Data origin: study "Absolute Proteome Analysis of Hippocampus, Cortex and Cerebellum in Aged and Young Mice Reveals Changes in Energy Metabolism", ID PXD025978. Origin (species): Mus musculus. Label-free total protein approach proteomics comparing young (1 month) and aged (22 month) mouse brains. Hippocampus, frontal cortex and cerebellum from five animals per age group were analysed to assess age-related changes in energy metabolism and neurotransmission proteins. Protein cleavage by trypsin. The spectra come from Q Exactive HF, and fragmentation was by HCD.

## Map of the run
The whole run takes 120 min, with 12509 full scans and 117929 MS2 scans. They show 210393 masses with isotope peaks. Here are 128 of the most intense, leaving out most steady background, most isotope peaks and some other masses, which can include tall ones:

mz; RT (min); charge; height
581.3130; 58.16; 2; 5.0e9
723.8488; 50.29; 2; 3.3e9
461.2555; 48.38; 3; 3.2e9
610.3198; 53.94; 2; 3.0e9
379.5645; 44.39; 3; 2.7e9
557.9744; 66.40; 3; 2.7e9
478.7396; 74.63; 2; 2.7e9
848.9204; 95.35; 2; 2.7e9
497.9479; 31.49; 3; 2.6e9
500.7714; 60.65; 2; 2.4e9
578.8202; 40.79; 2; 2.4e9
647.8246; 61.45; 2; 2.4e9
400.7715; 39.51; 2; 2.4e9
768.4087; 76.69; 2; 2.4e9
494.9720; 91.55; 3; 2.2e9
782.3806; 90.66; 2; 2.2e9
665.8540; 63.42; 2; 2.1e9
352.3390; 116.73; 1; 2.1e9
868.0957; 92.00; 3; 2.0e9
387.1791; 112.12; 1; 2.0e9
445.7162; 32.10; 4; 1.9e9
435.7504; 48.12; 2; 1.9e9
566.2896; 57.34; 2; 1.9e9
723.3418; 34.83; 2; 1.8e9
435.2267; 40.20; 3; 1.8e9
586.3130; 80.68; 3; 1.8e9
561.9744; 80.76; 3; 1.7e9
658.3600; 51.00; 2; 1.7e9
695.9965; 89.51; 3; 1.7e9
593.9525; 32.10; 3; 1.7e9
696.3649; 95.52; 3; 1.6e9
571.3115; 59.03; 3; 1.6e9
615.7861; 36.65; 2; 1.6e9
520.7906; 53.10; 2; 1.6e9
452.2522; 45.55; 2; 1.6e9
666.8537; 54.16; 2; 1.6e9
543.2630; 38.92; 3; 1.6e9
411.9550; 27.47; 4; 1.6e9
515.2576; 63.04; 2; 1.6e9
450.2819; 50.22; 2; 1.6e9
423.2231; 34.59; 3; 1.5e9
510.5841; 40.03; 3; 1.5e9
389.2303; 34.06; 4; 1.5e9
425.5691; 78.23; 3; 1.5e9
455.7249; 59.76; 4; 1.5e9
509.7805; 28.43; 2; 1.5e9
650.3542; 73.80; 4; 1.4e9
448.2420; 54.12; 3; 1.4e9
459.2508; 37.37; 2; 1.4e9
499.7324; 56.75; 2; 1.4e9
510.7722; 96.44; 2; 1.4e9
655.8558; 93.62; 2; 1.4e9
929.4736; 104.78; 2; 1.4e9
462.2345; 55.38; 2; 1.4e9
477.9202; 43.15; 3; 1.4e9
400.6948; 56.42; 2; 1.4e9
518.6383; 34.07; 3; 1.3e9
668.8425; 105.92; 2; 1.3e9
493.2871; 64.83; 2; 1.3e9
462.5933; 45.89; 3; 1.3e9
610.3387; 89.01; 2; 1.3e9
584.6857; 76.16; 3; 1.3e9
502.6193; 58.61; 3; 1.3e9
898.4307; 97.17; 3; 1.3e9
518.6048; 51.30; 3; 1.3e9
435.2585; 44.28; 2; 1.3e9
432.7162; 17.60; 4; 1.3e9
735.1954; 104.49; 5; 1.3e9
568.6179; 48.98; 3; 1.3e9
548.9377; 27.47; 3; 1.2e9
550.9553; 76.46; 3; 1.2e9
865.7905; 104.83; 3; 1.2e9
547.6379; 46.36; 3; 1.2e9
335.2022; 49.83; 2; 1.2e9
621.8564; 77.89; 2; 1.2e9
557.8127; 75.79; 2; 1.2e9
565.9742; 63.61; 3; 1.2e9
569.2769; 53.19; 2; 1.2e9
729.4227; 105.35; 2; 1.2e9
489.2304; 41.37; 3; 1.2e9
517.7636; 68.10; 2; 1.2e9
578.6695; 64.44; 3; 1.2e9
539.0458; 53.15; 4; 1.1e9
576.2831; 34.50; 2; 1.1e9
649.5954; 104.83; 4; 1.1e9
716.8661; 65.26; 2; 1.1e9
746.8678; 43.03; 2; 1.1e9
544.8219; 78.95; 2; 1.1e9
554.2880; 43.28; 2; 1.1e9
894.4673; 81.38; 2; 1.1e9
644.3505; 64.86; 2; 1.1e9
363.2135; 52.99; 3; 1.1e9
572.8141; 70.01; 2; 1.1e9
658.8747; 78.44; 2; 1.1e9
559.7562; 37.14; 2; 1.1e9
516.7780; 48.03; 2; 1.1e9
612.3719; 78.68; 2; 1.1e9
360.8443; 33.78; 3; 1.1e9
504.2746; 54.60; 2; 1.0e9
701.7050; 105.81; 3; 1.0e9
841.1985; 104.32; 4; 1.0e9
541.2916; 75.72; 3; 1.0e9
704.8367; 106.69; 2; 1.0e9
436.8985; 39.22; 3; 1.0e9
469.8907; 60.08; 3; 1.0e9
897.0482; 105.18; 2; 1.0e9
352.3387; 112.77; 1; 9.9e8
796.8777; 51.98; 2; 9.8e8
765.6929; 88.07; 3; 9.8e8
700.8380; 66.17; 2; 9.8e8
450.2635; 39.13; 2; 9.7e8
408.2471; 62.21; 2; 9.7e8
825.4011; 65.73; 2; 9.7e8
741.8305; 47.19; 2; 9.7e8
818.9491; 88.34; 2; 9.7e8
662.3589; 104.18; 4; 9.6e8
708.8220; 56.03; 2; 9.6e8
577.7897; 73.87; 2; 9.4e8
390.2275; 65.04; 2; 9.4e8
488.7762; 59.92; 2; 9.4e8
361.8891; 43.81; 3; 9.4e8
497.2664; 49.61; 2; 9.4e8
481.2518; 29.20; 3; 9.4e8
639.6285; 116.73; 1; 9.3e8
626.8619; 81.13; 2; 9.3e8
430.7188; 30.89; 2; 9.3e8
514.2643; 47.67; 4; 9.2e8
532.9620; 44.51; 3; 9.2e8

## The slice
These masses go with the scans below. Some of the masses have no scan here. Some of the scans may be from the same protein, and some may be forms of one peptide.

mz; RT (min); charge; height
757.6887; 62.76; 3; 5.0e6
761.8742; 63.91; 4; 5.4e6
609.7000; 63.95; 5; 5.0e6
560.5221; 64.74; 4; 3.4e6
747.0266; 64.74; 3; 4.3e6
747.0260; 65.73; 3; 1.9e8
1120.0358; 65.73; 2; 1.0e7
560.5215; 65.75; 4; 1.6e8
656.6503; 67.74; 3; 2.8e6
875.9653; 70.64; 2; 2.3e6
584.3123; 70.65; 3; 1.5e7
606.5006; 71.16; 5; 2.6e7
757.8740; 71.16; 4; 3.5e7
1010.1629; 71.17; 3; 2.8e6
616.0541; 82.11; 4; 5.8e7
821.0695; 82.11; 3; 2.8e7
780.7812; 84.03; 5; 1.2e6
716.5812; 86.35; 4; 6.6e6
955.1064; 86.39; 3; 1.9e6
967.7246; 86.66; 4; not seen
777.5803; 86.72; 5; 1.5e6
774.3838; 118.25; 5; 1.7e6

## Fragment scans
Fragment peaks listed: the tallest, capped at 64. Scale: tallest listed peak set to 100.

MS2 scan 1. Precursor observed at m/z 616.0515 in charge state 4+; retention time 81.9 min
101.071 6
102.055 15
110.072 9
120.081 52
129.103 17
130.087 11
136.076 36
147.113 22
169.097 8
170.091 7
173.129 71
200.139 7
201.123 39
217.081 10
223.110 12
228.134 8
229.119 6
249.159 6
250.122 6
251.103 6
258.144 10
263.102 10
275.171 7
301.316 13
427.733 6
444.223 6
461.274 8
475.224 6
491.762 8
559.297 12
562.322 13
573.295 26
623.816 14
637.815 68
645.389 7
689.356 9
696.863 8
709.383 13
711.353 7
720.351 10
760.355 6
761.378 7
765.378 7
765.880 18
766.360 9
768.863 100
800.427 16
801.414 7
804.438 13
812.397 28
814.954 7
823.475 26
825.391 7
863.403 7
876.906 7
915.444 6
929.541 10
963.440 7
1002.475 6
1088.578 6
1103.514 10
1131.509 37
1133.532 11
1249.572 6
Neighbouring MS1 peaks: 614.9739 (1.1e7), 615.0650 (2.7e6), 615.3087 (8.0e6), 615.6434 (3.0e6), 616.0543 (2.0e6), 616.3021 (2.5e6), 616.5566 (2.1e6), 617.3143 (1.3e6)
Best candidate: RGGQALRDAGYEFDICFTSVQK (0.98)
Protein: Phosphoglycerate mutase 1 (Pgam1, Q9DBJ1)
Ion assignments: immonium Q at 101.071, immonium E at 102.055, immonium F at 120.081, y1-H2O at 129.103, y1-NH3 at 130.087, immonium Y at 136.076, y1 at 147.113, VQ-CO internal at 200.139, DI-CO internal at 201.123, VQ internal at 228.134, DI internal at 229.119, y2-NH3 at 258.144, FD internal at 263.102, y2 at 275.171, b8^2 at 427.733, y4 at 461.274, b10^2 at 491.762, y5 at 562.322, b11^2 at 573.295, b12^2 at 637.815, y6 at 709.383, b13^2 at 711.353, b14-NH3^2 at 760.355, b14^2 at 768.863, y7 at 812.397, b16^2 at 876.906

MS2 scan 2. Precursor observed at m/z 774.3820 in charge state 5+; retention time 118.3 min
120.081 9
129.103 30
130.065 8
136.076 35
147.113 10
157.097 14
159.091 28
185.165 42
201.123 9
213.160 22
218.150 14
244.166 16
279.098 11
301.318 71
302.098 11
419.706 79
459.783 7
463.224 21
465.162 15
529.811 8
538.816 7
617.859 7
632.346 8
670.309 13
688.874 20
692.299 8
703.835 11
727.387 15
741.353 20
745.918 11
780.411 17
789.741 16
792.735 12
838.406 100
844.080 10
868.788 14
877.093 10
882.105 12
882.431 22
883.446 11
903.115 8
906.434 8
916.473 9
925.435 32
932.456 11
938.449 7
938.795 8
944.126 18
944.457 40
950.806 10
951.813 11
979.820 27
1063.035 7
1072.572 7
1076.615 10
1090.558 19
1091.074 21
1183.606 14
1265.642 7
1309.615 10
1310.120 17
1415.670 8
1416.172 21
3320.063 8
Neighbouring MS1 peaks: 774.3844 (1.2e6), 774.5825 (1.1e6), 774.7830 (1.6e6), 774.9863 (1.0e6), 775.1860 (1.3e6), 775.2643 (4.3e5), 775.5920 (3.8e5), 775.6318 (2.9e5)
Best candidate: LVLIRHGESAWNLENRFSGWYDADLSPAGHEEAK (0.90)
Protein: Phosphoglycerate mutase 1 (Pgam1, Q9DBJ1)
Ion assignments: immonium F at 120.081, y1-H2O at 129.103, immonium Y at 136.076, y1 at 147.113, immonium W at 159.091, a2 at 185.165, y2-NH3 at 201.123, b2 at 213.160, y2 at 218.150, YD internal at 279.098, DAD internal at 302.098, y8^2 at 419.706, b8^2 at 459.783, y9^2 at 463.224, YDAD internal at 465.162, b10-H2O^2 at 529.811, b10^2 at 538.816, y6 at 670.309, b12^2 at 688.874, b19^3 at 727.387, y7 at 741.353, y8 at 838.406, b22^3 at 882.105, y9 at 925.435, b24^3 at 944.126, b24^3 isotope at 944.457, b10 at 1076.615, b19^2 at 1090.558, b20^2 at 1183.606, b24^2 at 1415.670, b24^2 isotope at 1416.172

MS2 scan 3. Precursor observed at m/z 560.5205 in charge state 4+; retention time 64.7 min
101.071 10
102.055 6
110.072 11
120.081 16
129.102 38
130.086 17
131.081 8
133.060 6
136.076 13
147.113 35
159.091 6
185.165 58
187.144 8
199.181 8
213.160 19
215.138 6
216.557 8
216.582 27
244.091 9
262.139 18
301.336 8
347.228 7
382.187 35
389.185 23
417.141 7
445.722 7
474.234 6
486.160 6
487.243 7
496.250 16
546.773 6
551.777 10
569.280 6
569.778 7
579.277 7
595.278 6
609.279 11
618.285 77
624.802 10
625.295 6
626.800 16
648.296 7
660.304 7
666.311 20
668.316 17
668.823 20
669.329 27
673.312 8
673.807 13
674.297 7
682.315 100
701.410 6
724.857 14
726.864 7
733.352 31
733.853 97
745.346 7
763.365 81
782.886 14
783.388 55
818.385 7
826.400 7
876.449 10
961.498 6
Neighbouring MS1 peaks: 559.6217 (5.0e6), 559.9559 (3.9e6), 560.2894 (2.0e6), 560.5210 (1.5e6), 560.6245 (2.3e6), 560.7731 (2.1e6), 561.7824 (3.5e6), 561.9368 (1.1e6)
Best candidate: DRRYADLTEDQLPSCESLK (0.99)
Protein: Phosphoglycerate mutase 1 (Pgam1, Q9DBJ1)
Ion assignments: immonium Q at 101.071, immonium E at 102.055, y1-H2O at 129.102, y1-NH3 at 130.086, immonium Y at 136.076, y1 at 147.113, LT-CO internal at 187.144, LT internal at 215.138, DQ internal at 244.091, y3 at 347.228, y7^2 at 382.187, b6^2 at 389.185, PSCE internal at 417.141, b7^2 at 445.722, b8-H2O^2 at 487.243, b8^2 at 496.250, y5 at 579.277, b10-H2O^2 at 609.279, b10^2 at 618.285, y6-H2O at 648.296, y6 at 666.311, b11-H2O^2 at 673.312, b11-NH3^2 at 673.807, b11^2 at 682.315, y7 at 763.365, y8 at 876.449

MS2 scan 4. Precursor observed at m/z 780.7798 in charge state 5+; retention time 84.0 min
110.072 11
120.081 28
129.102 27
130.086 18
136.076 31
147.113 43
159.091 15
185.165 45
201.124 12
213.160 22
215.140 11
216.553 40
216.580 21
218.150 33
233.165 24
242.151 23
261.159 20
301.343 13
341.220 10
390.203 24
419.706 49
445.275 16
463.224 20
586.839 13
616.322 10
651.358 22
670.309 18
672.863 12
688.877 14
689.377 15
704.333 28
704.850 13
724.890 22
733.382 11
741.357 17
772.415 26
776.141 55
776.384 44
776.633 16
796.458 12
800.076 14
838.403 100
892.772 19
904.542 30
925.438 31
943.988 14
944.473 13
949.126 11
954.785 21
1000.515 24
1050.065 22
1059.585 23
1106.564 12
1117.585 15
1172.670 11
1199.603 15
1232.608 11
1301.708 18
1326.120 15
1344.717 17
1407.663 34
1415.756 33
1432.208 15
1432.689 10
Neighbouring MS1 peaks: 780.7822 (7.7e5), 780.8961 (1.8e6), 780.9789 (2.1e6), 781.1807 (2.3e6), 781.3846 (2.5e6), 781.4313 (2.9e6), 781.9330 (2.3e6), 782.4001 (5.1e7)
Best candidate: no peptide assigned

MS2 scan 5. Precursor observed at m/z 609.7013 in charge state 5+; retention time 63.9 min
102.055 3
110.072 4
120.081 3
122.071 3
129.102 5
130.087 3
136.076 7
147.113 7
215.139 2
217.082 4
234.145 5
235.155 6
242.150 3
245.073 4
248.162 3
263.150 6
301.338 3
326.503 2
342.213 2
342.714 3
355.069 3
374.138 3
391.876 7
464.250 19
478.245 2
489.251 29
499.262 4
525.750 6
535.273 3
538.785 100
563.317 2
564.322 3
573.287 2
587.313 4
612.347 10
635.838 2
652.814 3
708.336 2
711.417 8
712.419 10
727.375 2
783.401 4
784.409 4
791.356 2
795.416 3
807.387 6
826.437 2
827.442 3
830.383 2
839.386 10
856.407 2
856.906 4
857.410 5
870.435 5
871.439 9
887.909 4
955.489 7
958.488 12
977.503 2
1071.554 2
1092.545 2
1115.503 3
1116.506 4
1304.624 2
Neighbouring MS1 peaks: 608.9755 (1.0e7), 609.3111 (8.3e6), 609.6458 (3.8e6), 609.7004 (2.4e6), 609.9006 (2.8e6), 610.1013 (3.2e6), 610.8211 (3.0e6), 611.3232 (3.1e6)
Best candidate: IWRRSYDVPPPPM(+15.99)EPDHPFYSNISK (0.90)
Protein: Phosphoglycerate mutase 1 (Pgam1, Q9DBJ1)
Ion assignments: immonium E at 102.055, immonium H at 110.072, immonium F at 120.081, y1-H2O at 129.102, y1-NH3 at 130.087, immonium Y at 136.076, y1 at 147.113, y2 at 234.145, b7^3 at 326.503, PM(+15.99)E internal at 374.138, b9^3 at 391.876, y8^2 at 478.245, b7^2 at 489.251, b8^2 at 538.785, b9^2 at 587.313, b10^2 at 635.838, y11^2 at 652.814, y12-H2O^2 at 708.336, y14-CH4SO^2 at 807.387, y14-H2O^2 at 830.383, y14^2 at 839.386, y15^2 at 887.909, y8 at 955.489, b7 at 977.503, y9 at 1092.545, y11 at 1304.624
Looks chimeric with: AGRVDLVDESGYVPGYK/3 at m/z 608.97, with y4 at 464.250, b5 at 499.262, y5 at 563.317, b6 at 612.347, b7 at 711.417, y7 at 783.401, b8 at 826.437, y8 at 870.435

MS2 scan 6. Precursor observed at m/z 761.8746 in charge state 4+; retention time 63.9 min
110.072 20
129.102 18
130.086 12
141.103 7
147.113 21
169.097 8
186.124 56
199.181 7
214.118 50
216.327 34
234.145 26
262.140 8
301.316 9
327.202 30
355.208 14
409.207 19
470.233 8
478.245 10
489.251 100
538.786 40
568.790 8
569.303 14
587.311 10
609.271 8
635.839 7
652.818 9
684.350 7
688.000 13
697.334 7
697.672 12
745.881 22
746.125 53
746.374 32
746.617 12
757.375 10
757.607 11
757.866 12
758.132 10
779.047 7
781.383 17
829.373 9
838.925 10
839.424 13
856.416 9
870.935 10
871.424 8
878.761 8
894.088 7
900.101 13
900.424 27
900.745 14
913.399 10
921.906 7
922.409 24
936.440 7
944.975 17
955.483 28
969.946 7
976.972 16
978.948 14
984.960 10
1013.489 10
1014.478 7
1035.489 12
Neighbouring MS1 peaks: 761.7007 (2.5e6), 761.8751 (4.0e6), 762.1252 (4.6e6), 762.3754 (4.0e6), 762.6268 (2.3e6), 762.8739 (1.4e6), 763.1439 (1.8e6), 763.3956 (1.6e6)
Same neutral mass as scan 5, in a different charge state and at about the same time. Shared peaks include scan 5's b8^2, b9^2, b10^2, y1, y2, y8, y8^2 and y11^2.
Best candidate: IWRRSYDVPPPPM(+15.99)EPDHPFYSNISK (0.90)
Protein: Phosphoglycerate mutase 1 (Pgam1, Q9DBJ1)
Ion assignments: immonium H at 110.072, y1-H2O at 129.102, y1-NH3 at 130.086, y1 at 147.113, y2 at 234.145, DVPP internal at 409.207, y8^2 at 478.245, b7^2 at 489.251, b8^2 at 538.786, b9^2 at 587.311, b10^2 at 635.839, y11^2 at 652.818, b17^3 at 697.334, b17^3 isotope at 697.672, p-H2O^4 at 757.375, p-NH3^4 at 757.607, b14^2 at 870.935, y16^2 at 936.440, y8 at 955.483, b16^2 at 976.972, y17^2 at 984.960

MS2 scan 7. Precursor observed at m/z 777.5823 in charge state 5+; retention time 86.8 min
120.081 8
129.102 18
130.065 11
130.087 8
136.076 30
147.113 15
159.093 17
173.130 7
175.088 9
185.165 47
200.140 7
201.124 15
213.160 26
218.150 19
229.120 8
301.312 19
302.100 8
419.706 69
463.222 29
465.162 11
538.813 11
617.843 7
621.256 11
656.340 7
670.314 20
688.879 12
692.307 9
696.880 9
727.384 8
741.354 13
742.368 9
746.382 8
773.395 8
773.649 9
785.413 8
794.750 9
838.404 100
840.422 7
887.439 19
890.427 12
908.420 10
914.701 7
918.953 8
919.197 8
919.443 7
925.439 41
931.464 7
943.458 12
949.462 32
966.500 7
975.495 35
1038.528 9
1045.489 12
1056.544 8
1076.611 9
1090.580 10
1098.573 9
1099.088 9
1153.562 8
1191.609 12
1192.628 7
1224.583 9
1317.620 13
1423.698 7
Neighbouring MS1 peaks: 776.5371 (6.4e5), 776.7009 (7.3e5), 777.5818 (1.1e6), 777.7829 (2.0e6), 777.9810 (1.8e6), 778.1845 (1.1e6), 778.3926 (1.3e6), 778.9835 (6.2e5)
Best candidate: LVLIRHGESAWNLENRFSGW(+15.99)YDADLSPAGHEEAK (0.20); or LVLIRHGESAW(+15.99)NLENRFSGWYDADLSPAGHEEAK (0.15)
Protein: Phosphoglycerate mutase 1 (Pgam1, Q9DBJ1), if the peptide is right
Ion assignments (first sequence): immonium F at 120.081, y1-H2O at 129.102, y1-NH3 at 130.087, immonium Y at 136.076, y1 at 147.113, immonium W at 159.093, a2 at 185.165, y2-H2O at 200.140, y2-NH3 at 201.124, b2 at 213.160, y2 at 218.150, DL internal at 229.120, DAD internal at 302.100, y8^2 at 419.706, y9^2 at 463.222, YDAD internal at 465.162, b10^2 at 538.813, y6 at 670.314, b12^2 at 688.879, b19^3 at 727.384, y7 at 741.354, b20^3 at 794.750, y8 at 838.404, b22^3 at 887.439, y9-NH3 at 908.420, y9 at 925.439, b24^3 at 949.462, y10 at 1038.528, b10 at 1076.611, b19^2 at 1090.580, y11 at 1153.562, b20^2 at 1191.609, y12 at 1224.583, b24^2 at 1423.698

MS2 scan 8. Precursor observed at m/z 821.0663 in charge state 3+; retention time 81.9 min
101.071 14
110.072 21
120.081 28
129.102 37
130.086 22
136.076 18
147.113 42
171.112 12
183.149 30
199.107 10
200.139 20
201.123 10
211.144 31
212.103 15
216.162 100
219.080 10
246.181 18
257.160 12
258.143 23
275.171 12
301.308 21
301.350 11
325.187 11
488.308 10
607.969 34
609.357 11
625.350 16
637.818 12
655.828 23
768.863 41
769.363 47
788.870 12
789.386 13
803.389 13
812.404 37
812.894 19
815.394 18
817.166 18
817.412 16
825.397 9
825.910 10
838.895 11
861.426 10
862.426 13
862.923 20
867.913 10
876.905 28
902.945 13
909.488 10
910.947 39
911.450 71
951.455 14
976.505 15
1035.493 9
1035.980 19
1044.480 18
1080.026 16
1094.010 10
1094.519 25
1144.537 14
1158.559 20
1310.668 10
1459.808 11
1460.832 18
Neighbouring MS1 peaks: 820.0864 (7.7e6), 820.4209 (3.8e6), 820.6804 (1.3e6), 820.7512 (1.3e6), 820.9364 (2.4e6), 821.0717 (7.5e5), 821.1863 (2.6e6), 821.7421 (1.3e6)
Same neutral mass as scan 1, in a different charge state and at about the same time. The peaks in common include scan 1's b12^2, b14^2, b16^2, y1, y2 and y7.
Best candidate: RGGQALRDAGYEFDICFTSVQK (0.90)
Protein: Phosphoglycerate mutase 1 (Pgam1, Q9DBJ1)
Ion assignments: immonium Q at 101.071, immonium F at 120.081, y1-H2O at 129.102, y1-NH3 at 130.086, immonium Y at 136.076, y1 at 147.113, y2-H2O at 257.160, y2-NH3 at 258.143, y2 at 275.171, b12^2 at 637.818, b14^2 at 768.863, b14^2 isotope at 769.363, y7 at 812.404, p-NH3^3 at 815.394, b15^2 at 825.397, b16-H2O^2 at 867.913, b16^2 at 876.905, b19-H2O^2 at 1035.493, b19-NH3^2 at 1035.980, b19^2 at 1044.480, b20^2 at 1094.010, b20^2 isotope at 1094.519, y21-NH3^2 at 1144.537

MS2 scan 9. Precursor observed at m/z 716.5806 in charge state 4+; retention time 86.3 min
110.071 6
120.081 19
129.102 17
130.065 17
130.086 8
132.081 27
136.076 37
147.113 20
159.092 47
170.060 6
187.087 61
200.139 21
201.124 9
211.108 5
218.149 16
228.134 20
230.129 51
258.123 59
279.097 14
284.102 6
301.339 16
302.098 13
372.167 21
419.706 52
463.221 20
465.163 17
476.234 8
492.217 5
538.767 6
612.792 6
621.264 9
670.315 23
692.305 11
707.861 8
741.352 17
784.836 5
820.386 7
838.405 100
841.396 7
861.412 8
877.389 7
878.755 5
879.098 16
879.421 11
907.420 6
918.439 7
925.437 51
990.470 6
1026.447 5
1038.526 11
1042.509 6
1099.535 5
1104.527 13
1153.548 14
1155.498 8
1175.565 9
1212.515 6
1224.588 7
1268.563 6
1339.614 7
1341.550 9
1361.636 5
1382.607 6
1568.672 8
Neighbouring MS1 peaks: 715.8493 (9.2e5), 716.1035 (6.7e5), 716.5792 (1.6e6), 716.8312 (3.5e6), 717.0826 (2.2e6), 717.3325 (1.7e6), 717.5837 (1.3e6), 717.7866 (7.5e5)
Against scan 2, this peptide measures about 1004.58 Da lighter. Recurring here: that scan's y1, y2, y6, y7, y8, y8^2, y9 and y9^2.
Best candidate: AWNLENRFSGWYDADLSPAGHEEAK (0.99)
Protein: Phosphoglycerate mutase 1 (Pgam1, Q9DBJ1)
Ion assignments: immonium H at 110.071, immonium F at 120.081, y1-H2O at 129.102, y1-NH3 at 130.086, immonium Y at 136.076, y1 at 147.113, immonium W at 159.092, y2-H2O at 200.139, y2-NH3 at 201.124, y2 at 218.149, NL internal at 228.134, a2 at 230.129, b2 at 258.123, YD internal at 279.097, DAD internal at 302.098, b3 at 372.167, y8^2 at 419.706, y9^2 at 463.221, YDAD internal at 465.163, y4 at 476.234, PAGHE internal at 492.217, y12^2 at 612.792, PAGHEE internal at 621.264, y6 at 670.315, y7 at 741.352, y8-H2O at 820.386, y8 at 838.405, y9-H2O at 907.420, y9 at 925.437, y10 at 1038.526, y11 at 1153.548, b10 at 1175.565, y12 at 1224.588, y13 at 1339.614, b11 at 1361.636

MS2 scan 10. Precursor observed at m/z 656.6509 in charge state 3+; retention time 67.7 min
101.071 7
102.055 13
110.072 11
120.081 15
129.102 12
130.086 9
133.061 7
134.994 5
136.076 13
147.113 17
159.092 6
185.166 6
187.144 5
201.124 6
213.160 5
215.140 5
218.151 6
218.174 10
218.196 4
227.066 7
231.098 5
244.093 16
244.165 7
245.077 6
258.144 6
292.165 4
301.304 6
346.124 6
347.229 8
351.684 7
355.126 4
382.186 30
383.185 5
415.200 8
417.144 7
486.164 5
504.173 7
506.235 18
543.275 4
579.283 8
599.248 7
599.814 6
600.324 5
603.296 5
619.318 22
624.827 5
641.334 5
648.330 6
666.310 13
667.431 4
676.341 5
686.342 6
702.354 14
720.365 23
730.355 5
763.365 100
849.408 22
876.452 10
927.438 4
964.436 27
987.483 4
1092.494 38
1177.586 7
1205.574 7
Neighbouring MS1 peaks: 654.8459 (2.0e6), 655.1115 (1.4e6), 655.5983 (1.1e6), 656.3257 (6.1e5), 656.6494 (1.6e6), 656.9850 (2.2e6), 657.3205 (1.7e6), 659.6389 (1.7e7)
Relative to scan 3, this peptide measures about 271.12 Da lighter. The peaks in common include scan 3's y1, y3, y5, y6, y7, y7^2 and y8.
Best candidate: RYADLTEDQLPSCESLK (0.99)
Protein: Phosphoglycerate mutase 1 (Pgam1, Q9DBJ1)
Ion assignments: immonium Q at 101.071, immonium E at 102.055, y1-H2O at 129.102, y1-NH3 at 130.086, immonium Y at 136.076, y1 at 147.113, LT-CO internal at 187.144, SL internal at 201.124, LT internal at 215.140, ED-H2O internal at 227.066, TE internal at 231.098, DQ internal at 244.093, ED internal at 245.077, TED internal at 346.124, y3 at 347.229, b6-H2O^2 at 351.684, y7^2 at 382.186, PSCE internal at 417.144, PSCES internal at 504.173, b4 at 506.235, y5 at 579.283, b10^2 at 603.296, b5 at 619.318, y6 at 666.310, b6-H2O at 702.354, b6 at 720.365, y7 at 763.365, b7 at 849.408, y8 at 876.452, b8 at 964.436, y9-NH3 at 987.483, b9 at 1092.494, a10 at 1177.586, b10 at 1205.574

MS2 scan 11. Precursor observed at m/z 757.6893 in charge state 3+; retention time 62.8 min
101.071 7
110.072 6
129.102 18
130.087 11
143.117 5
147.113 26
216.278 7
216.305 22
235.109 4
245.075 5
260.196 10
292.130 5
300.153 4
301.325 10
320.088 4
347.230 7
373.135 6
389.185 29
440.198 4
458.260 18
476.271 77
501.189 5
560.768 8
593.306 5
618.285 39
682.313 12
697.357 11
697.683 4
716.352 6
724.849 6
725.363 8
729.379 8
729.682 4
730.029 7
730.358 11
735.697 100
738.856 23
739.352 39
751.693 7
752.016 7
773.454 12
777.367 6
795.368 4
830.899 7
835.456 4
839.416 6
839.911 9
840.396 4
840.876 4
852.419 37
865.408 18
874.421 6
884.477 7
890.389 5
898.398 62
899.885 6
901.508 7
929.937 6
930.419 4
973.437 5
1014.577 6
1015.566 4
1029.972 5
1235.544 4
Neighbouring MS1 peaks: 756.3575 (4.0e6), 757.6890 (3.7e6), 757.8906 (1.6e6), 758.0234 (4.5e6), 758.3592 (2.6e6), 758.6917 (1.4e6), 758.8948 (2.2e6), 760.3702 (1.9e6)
Against scan 3, this peptide measures about 31.99 Da heavier. The peaks in common include scan 3's b6^2, b10^2, b11^2, y1 and y3.
Best candidate: DRRYADLTEDQLPSC(+31.99)ESLK (0.90)
Protein: Phosphoglycerate mutase 1 (Pgam1, Q9DBJ1)
Ion assignments: immonium Q at 101.071, y1-H2O at 129.102, y1-NH3 at 130.087, y1 at 147.113, YA internal at 235.109, ED internal at 245.075, y2 at 260.196, ADL internal at 300.153, PSC(+31.99) internal at 320.088, y3 at 347.230, EDQ internal at 373.135, b6^2 at 389.185, y4-H2O at 458.260, y4 at 476.271, b9^2 at 560.768, b10^2 at 618.285, b11^2 at 682.313, b12^2 at 738.856, b12^2 isotope at 739.352, p-H2O^3 at 751.693, p-NH3^3 at 752.016, b6 at 777.367, b14^2 at 830.899, y15^2 at 840.876, b15^2 at 898.398

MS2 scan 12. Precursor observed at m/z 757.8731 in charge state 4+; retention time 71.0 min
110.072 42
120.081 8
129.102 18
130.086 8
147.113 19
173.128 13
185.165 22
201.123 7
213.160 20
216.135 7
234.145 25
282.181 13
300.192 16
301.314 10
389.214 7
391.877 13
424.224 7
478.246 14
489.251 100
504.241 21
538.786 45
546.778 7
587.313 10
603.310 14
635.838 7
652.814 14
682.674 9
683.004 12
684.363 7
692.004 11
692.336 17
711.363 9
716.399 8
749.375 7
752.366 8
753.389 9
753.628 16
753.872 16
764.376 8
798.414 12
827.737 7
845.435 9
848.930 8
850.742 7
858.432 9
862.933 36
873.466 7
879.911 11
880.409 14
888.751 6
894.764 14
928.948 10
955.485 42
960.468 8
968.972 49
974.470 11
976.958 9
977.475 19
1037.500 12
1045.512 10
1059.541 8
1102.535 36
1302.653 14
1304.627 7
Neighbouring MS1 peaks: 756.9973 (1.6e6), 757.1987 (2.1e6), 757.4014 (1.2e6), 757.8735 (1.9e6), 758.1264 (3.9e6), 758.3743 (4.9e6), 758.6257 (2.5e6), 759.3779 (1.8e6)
Relative to scan 6, this peptide measures about 16.01 Da lighter. Shared peaks include that scan's b8^2, b9^2, b10^2, y1, y2, y8, y8^2 and y11^2. Moved by the same mass, divided by the ion's charge: that scan's b14^2 to 862.933, b16^2 to 968.972, b17^3 to 692.004, y17^2 to 976.958.
Best candidate: IWRRSYDVPPPPMEPDHPFYSNISK (0.99)
Protein: Phosphoglycerate mutase 1 (Pgam1, Q9DBJ1)
Ion assignments: immonium H at 110.072, immonium F at 120.081, y1-H2O at 129.102, y1-NH3 at 130.086, y1 at 147.113, IS-CO internal at 173.128, IS internal at 201.123, y2-H2O at 216.135, y2 at 234.145, b9^3 at 391.877, b10^3 at 424.224, y8^2 at 478.246, b7^2 at 489.251, b8^2 at 538.786, y9^2 at 546.778, b9^2 at 587.313, b10^2 at 635.838, y11^2 at 652.814, b11^2 at 684.363, b17^3 at 692.004, b17^3 isotope at 692.336, y6 at 711.363, b13^2 at 798.414, b20^3 at 827.737, b6-NH3 at 845.435, y7 at 858.432, b14^2 at 862.933, y15^2 at 879.911, y15^2 isotope at 880.409, b22^3 at 894.764, y8 at 955.485, b7-NH3 at 960.468, b16^2 at 968.972, y17^2 at 976.958, b17^2 at 1037.500, b8-NH3 at 1059.541, y11 at 1304.627
Looks chimeric with: LVSIGAEEIVDGNAK/2 at m/z 757.91, with b2 at 213.160, b3 at 300.192, y4 at 389.214, y5 at 504.241, y6 at 603.310, y10 at 1045.512, y11 at 1102.535, y13 at 1302.653

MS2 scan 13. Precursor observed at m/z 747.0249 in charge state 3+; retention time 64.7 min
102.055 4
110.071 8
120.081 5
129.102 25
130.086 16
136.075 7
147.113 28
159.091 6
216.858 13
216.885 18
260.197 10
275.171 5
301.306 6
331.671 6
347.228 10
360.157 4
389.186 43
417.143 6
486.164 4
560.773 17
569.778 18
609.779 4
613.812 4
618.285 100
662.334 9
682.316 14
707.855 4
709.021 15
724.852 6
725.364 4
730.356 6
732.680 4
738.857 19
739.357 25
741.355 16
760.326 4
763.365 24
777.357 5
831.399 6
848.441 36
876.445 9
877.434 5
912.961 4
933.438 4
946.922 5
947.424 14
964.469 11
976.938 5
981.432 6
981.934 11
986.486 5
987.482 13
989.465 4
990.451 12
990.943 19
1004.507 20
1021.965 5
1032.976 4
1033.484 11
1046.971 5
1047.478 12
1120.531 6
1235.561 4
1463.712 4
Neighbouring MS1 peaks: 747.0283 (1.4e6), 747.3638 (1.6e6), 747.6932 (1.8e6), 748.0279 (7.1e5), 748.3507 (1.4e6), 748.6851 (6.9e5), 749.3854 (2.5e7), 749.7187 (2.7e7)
The same neutral mass as scan 3, at another charge and at about the same time. Shared peaks include that scan's b6^2, b10^2, b11^2, y1, y3, y7 and y8.
Best candidate: DRRYADLTEDQLPSCESLK (0.99)
Protein: Phosphoglycerate mutase 1 (Pgam1, Q9DBJ1)
Ion assignments: immonium E at 102.055, y1-H2O at 129.102, y1-NH3 at 130.086, immonium Y at 136.075, y1 at 147.113, y2 at 260.197, b5^2 at 331.671, y3 at 347.228, b6^2 at 389.186, PSCE internal at 417.143, b9^2 at 560.773, b10-NH3^2 at 609.779, b10^2 at 618.285, b5 at 662.334, b11^2 at 682.316, b12^2 at 738.857, b12^2 isotope at 739.357, p-NH3^3 at 741.355, b6-NH3 at 760.326, y7 at 763.365, b6 at 777.357, y8 at 876.445, b16^2 at 946.922, b17-H2O^2 at 981.432, b17-NH3^2 at 981.934, y9-H2O at 986.486, y9-NH3 at 987.482, b17^2 at 990.451, y9 at 1004.507, b18^2 at 1046.971, b9 at 1120.531, b10 at 1235.561

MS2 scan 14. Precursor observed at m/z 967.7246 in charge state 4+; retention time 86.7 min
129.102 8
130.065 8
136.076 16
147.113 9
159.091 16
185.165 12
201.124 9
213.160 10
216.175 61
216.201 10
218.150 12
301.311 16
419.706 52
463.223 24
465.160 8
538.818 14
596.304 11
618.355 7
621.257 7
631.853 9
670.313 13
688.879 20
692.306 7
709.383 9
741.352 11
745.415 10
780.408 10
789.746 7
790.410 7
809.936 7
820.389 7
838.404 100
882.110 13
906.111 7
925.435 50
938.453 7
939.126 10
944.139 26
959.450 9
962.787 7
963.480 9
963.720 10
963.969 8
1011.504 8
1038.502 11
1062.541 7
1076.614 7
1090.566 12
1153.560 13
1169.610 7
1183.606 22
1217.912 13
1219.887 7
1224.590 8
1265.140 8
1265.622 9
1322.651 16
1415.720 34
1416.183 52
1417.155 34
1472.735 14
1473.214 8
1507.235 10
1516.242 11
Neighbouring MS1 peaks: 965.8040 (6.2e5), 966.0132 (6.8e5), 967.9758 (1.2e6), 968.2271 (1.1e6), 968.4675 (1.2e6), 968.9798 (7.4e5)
The same neutral mass as scan 2, at another charge, but 32 min earlier. Shared peaks include that scan's y1, y2, y6, y7, y8, y8^2, y9 and y9^2.
Best candidate: LVLIRHGESAWNLENRFSGWYDADLSPAGHEEAK (0.99)
Protein: Phosphoglycerate mutase 1 (Pgam1, Q9DBJ1)
Ion assignments: y1-H2O at 129.102, immonium Y at 136.076, y1 at 147.113, immonium W at 159.091, a2 at 185.165, y2-NH3 at 201.124, b2 at 213.160, y2 at 218.150, y8^2 at 419.706, y9^2 at 463.223, YDAD internal at 465.160, b10^2 at 538.818, b11^2 at 631.853, y6 at 670.313, b12^2 at 688.879, y7 at 741.352, b13^2 at 745.415, b14^2 at 809.936, y8-H2O at 820.389, y8 at 838.404, b22^3 at 882.110, y9 at 925.435, b24^3 at 944.139, p-NH3^4 at 963.480, y10 at 1038.502, b10 at 1076.614, b19^2 at 1090.566, y11 at 1153.560, b20^2 at 1183.606, y12 at 1224.590, b21^2 at 1265.140, b22^2 at 1322.651, b26-NH3^2 at 1507.235

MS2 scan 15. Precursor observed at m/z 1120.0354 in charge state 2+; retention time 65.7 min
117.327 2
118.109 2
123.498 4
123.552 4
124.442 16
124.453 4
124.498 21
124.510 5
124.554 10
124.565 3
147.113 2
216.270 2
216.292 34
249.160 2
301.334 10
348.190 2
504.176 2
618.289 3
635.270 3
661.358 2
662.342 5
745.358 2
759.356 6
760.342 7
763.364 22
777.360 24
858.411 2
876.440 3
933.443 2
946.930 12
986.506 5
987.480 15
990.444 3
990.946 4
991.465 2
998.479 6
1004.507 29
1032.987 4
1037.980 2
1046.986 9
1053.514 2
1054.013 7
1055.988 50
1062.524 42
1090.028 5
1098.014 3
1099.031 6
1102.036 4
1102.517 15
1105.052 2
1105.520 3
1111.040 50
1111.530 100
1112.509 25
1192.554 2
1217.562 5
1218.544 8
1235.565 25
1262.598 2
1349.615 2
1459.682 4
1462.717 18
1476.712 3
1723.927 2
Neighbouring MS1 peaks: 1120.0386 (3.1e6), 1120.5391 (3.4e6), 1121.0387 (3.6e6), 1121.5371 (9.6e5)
The same neutral mass as scan 3, in a different charge state. Recurring here: that scan's b10^2, y1, y7 and y8.
Best candidate: DRRYADLTEDQLPSCESLK (0.99)
Protein: Phosphoglycerate mutase 1 (Pgam1, Q9DBJ1)
Ion assignments: y1 at 147.113, PSCES internal at 504.176, b10^2 at 618.289, b5 at 662.342, y7-H2O at 745.358, b6-H2O at 759.356, b6-NH3 at 760.342, y7 at 763.364, b6 at 777.360, y8 at 876.440, b16^2 at 946.930, y9-H2O at 986.506, y9-NH3 at 987.480, b17^2 at 990.444, b17^2 isotope at 990.946, y9 at 1004.507, b18-H2O^2 at 1037.980, b18^2 at 1046.986, y18-H2O^2 at 1053.514, y18-NH3^2 at 1054.013, y18^2 at 1062.524, b9-H2O at 1102.517, p-H2O^2 at 1111.040, p-NH3^2 at 1111.530, b10-H2O at 1217.562, b10-NH3 at 1218.544, b10 at 1235.565, y12 at 1349.615, b12-NH3 at 1459.682, y13 at 1462.717, b12 at 1476.712

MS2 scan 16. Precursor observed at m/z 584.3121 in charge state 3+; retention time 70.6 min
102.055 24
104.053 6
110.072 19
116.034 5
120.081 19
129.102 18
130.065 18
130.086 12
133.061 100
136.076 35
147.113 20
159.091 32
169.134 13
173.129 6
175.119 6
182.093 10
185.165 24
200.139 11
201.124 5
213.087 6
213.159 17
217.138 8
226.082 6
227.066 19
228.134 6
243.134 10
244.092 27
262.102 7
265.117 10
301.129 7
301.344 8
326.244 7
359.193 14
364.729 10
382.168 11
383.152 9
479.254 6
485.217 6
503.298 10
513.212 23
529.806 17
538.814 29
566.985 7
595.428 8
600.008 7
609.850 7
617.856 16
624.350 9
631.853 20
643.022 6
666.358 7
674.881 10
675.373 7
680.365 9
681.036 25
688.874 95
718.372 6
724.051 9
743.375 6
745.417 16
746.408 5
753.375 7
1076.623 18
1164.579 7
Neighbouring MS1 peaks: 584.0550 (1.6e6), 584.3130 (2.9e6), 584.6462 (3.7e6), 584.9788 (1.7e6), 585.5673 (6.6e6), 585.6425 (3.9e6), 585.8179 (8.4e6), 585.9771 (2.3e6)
Compared with scan 14, this peptide measures about 2116.95 Da lighter. Shared peaks include that scan's b2, b10, b10^2, b11^2, b12^2 and b13^2.
Best candidate: LVLIRHGESAWNLEN (0.99)
Protein: Phosphoglycerate mutase 1 (Pgam1, Q9DBJ1)
Ion assignments: immonium E at 102.055, immonium H at 110.072, y1-NH3 at 116.034, y1 at 133.061, immonium W at 159.091, a2 at 185.165, NL-CO internal at 200.139, b2 at 213.159, NL internal at 228.134, LE internal at 243.134, y2-H2O at 244.092, y2 at 262.102, WN internal at 301.129, b3 at 326.244, b9^2 at 503.298, b10-H2O^2 at 529.806, b10^2 at 538.814, b5 at 595.428, b11^2 at 631.853, b12-NH3^2 at 680.365, b12^2 at 688.874, b13^2 at 745.417, b10 at 1076.623

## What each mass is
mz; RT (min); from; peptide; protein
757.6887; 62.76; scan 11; DRRYADLTEDQLPSC(+31.99)ESLK; Pgam1
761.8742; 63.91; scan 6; IWRRSYDVPPPPM(+15.99)EPDHPFYSNISK; Pgam1
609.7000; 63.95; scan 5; IWRRSYDVPPPPM(+15.99)EPDHPFYSNISK; Pgam1
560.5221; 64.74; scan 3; DRRYADLTEDQLPSCESLK; Pgam1
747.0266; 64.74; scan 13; DRRYADLTEDQLPSCESLK; Pgam1
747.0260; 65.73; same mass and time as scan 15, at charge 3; DRRYADLTEDQLPSCESLK; Pgam1
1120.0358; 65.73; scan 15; DRRYADLTEDQLPSCESLK; Pgam1
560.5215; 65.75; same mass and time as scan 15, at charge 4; DRRYADLTEDQLPSCESLK; Pgam1
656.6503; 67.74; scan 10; RYADLTEDQLPSCESLK; Pgam1
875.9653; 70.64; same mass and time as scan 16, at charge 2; LVLIRHGESAWNLEN; Pgam1
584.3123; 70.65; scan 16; LVLIRHGESAWNLEN; Pgam1
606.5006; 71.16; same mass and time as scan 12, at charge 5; IWRRSYDVPPPPMEPDHPFYSNISK; Pgam1
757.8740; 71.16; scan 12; IWRRSYDVPPPPMEPDHPFYSNISK; Pgam1
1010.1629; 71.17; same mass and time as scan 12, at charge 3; IWRRSYDVPPPPMEPDHPFYSNISK; Pgam1
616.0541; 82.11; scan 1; RGGQALRDAGYEFDICFTSVQK; Pgam1
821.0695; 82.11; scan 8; RGGQALRDAGYEFDICFTSVQK; Pgam1
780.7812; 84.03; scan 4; unassigned; -
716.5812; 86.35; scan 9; AWNLENRFSGWYDADLSPAGHEEAK; Pgam1
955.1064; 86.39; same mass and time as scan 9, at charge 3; AWNLENRFSGWYDADLSPAGHEEAK; Pgam1
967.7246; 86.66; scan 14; LVLIRHGESAWNLENRFSGWYDADLSPAGHEEAK; Pgam1
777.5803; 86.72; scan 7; LVLIRHGESAWNLENRFSGW(+15.99)YDADLSPAGHEEAK (only a guess); Pgam1, if the peptide is right
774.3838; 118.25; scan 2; LVLIRHGESAWNLENRFSGWYDADLSPAGHEEAK; Pgam1

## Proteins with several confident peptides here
- Scans 1, 2, 3, 5, 6, 8, 9, 10, 11, 12, 13, 14, 15 and 16: 7 peptides of Phosphoglycerate mutase 1 (Pgam1, Q9DBJ1). These scans cover residues 6-61 and 114-157 of its 254 residues. Scan 7 may belong here too.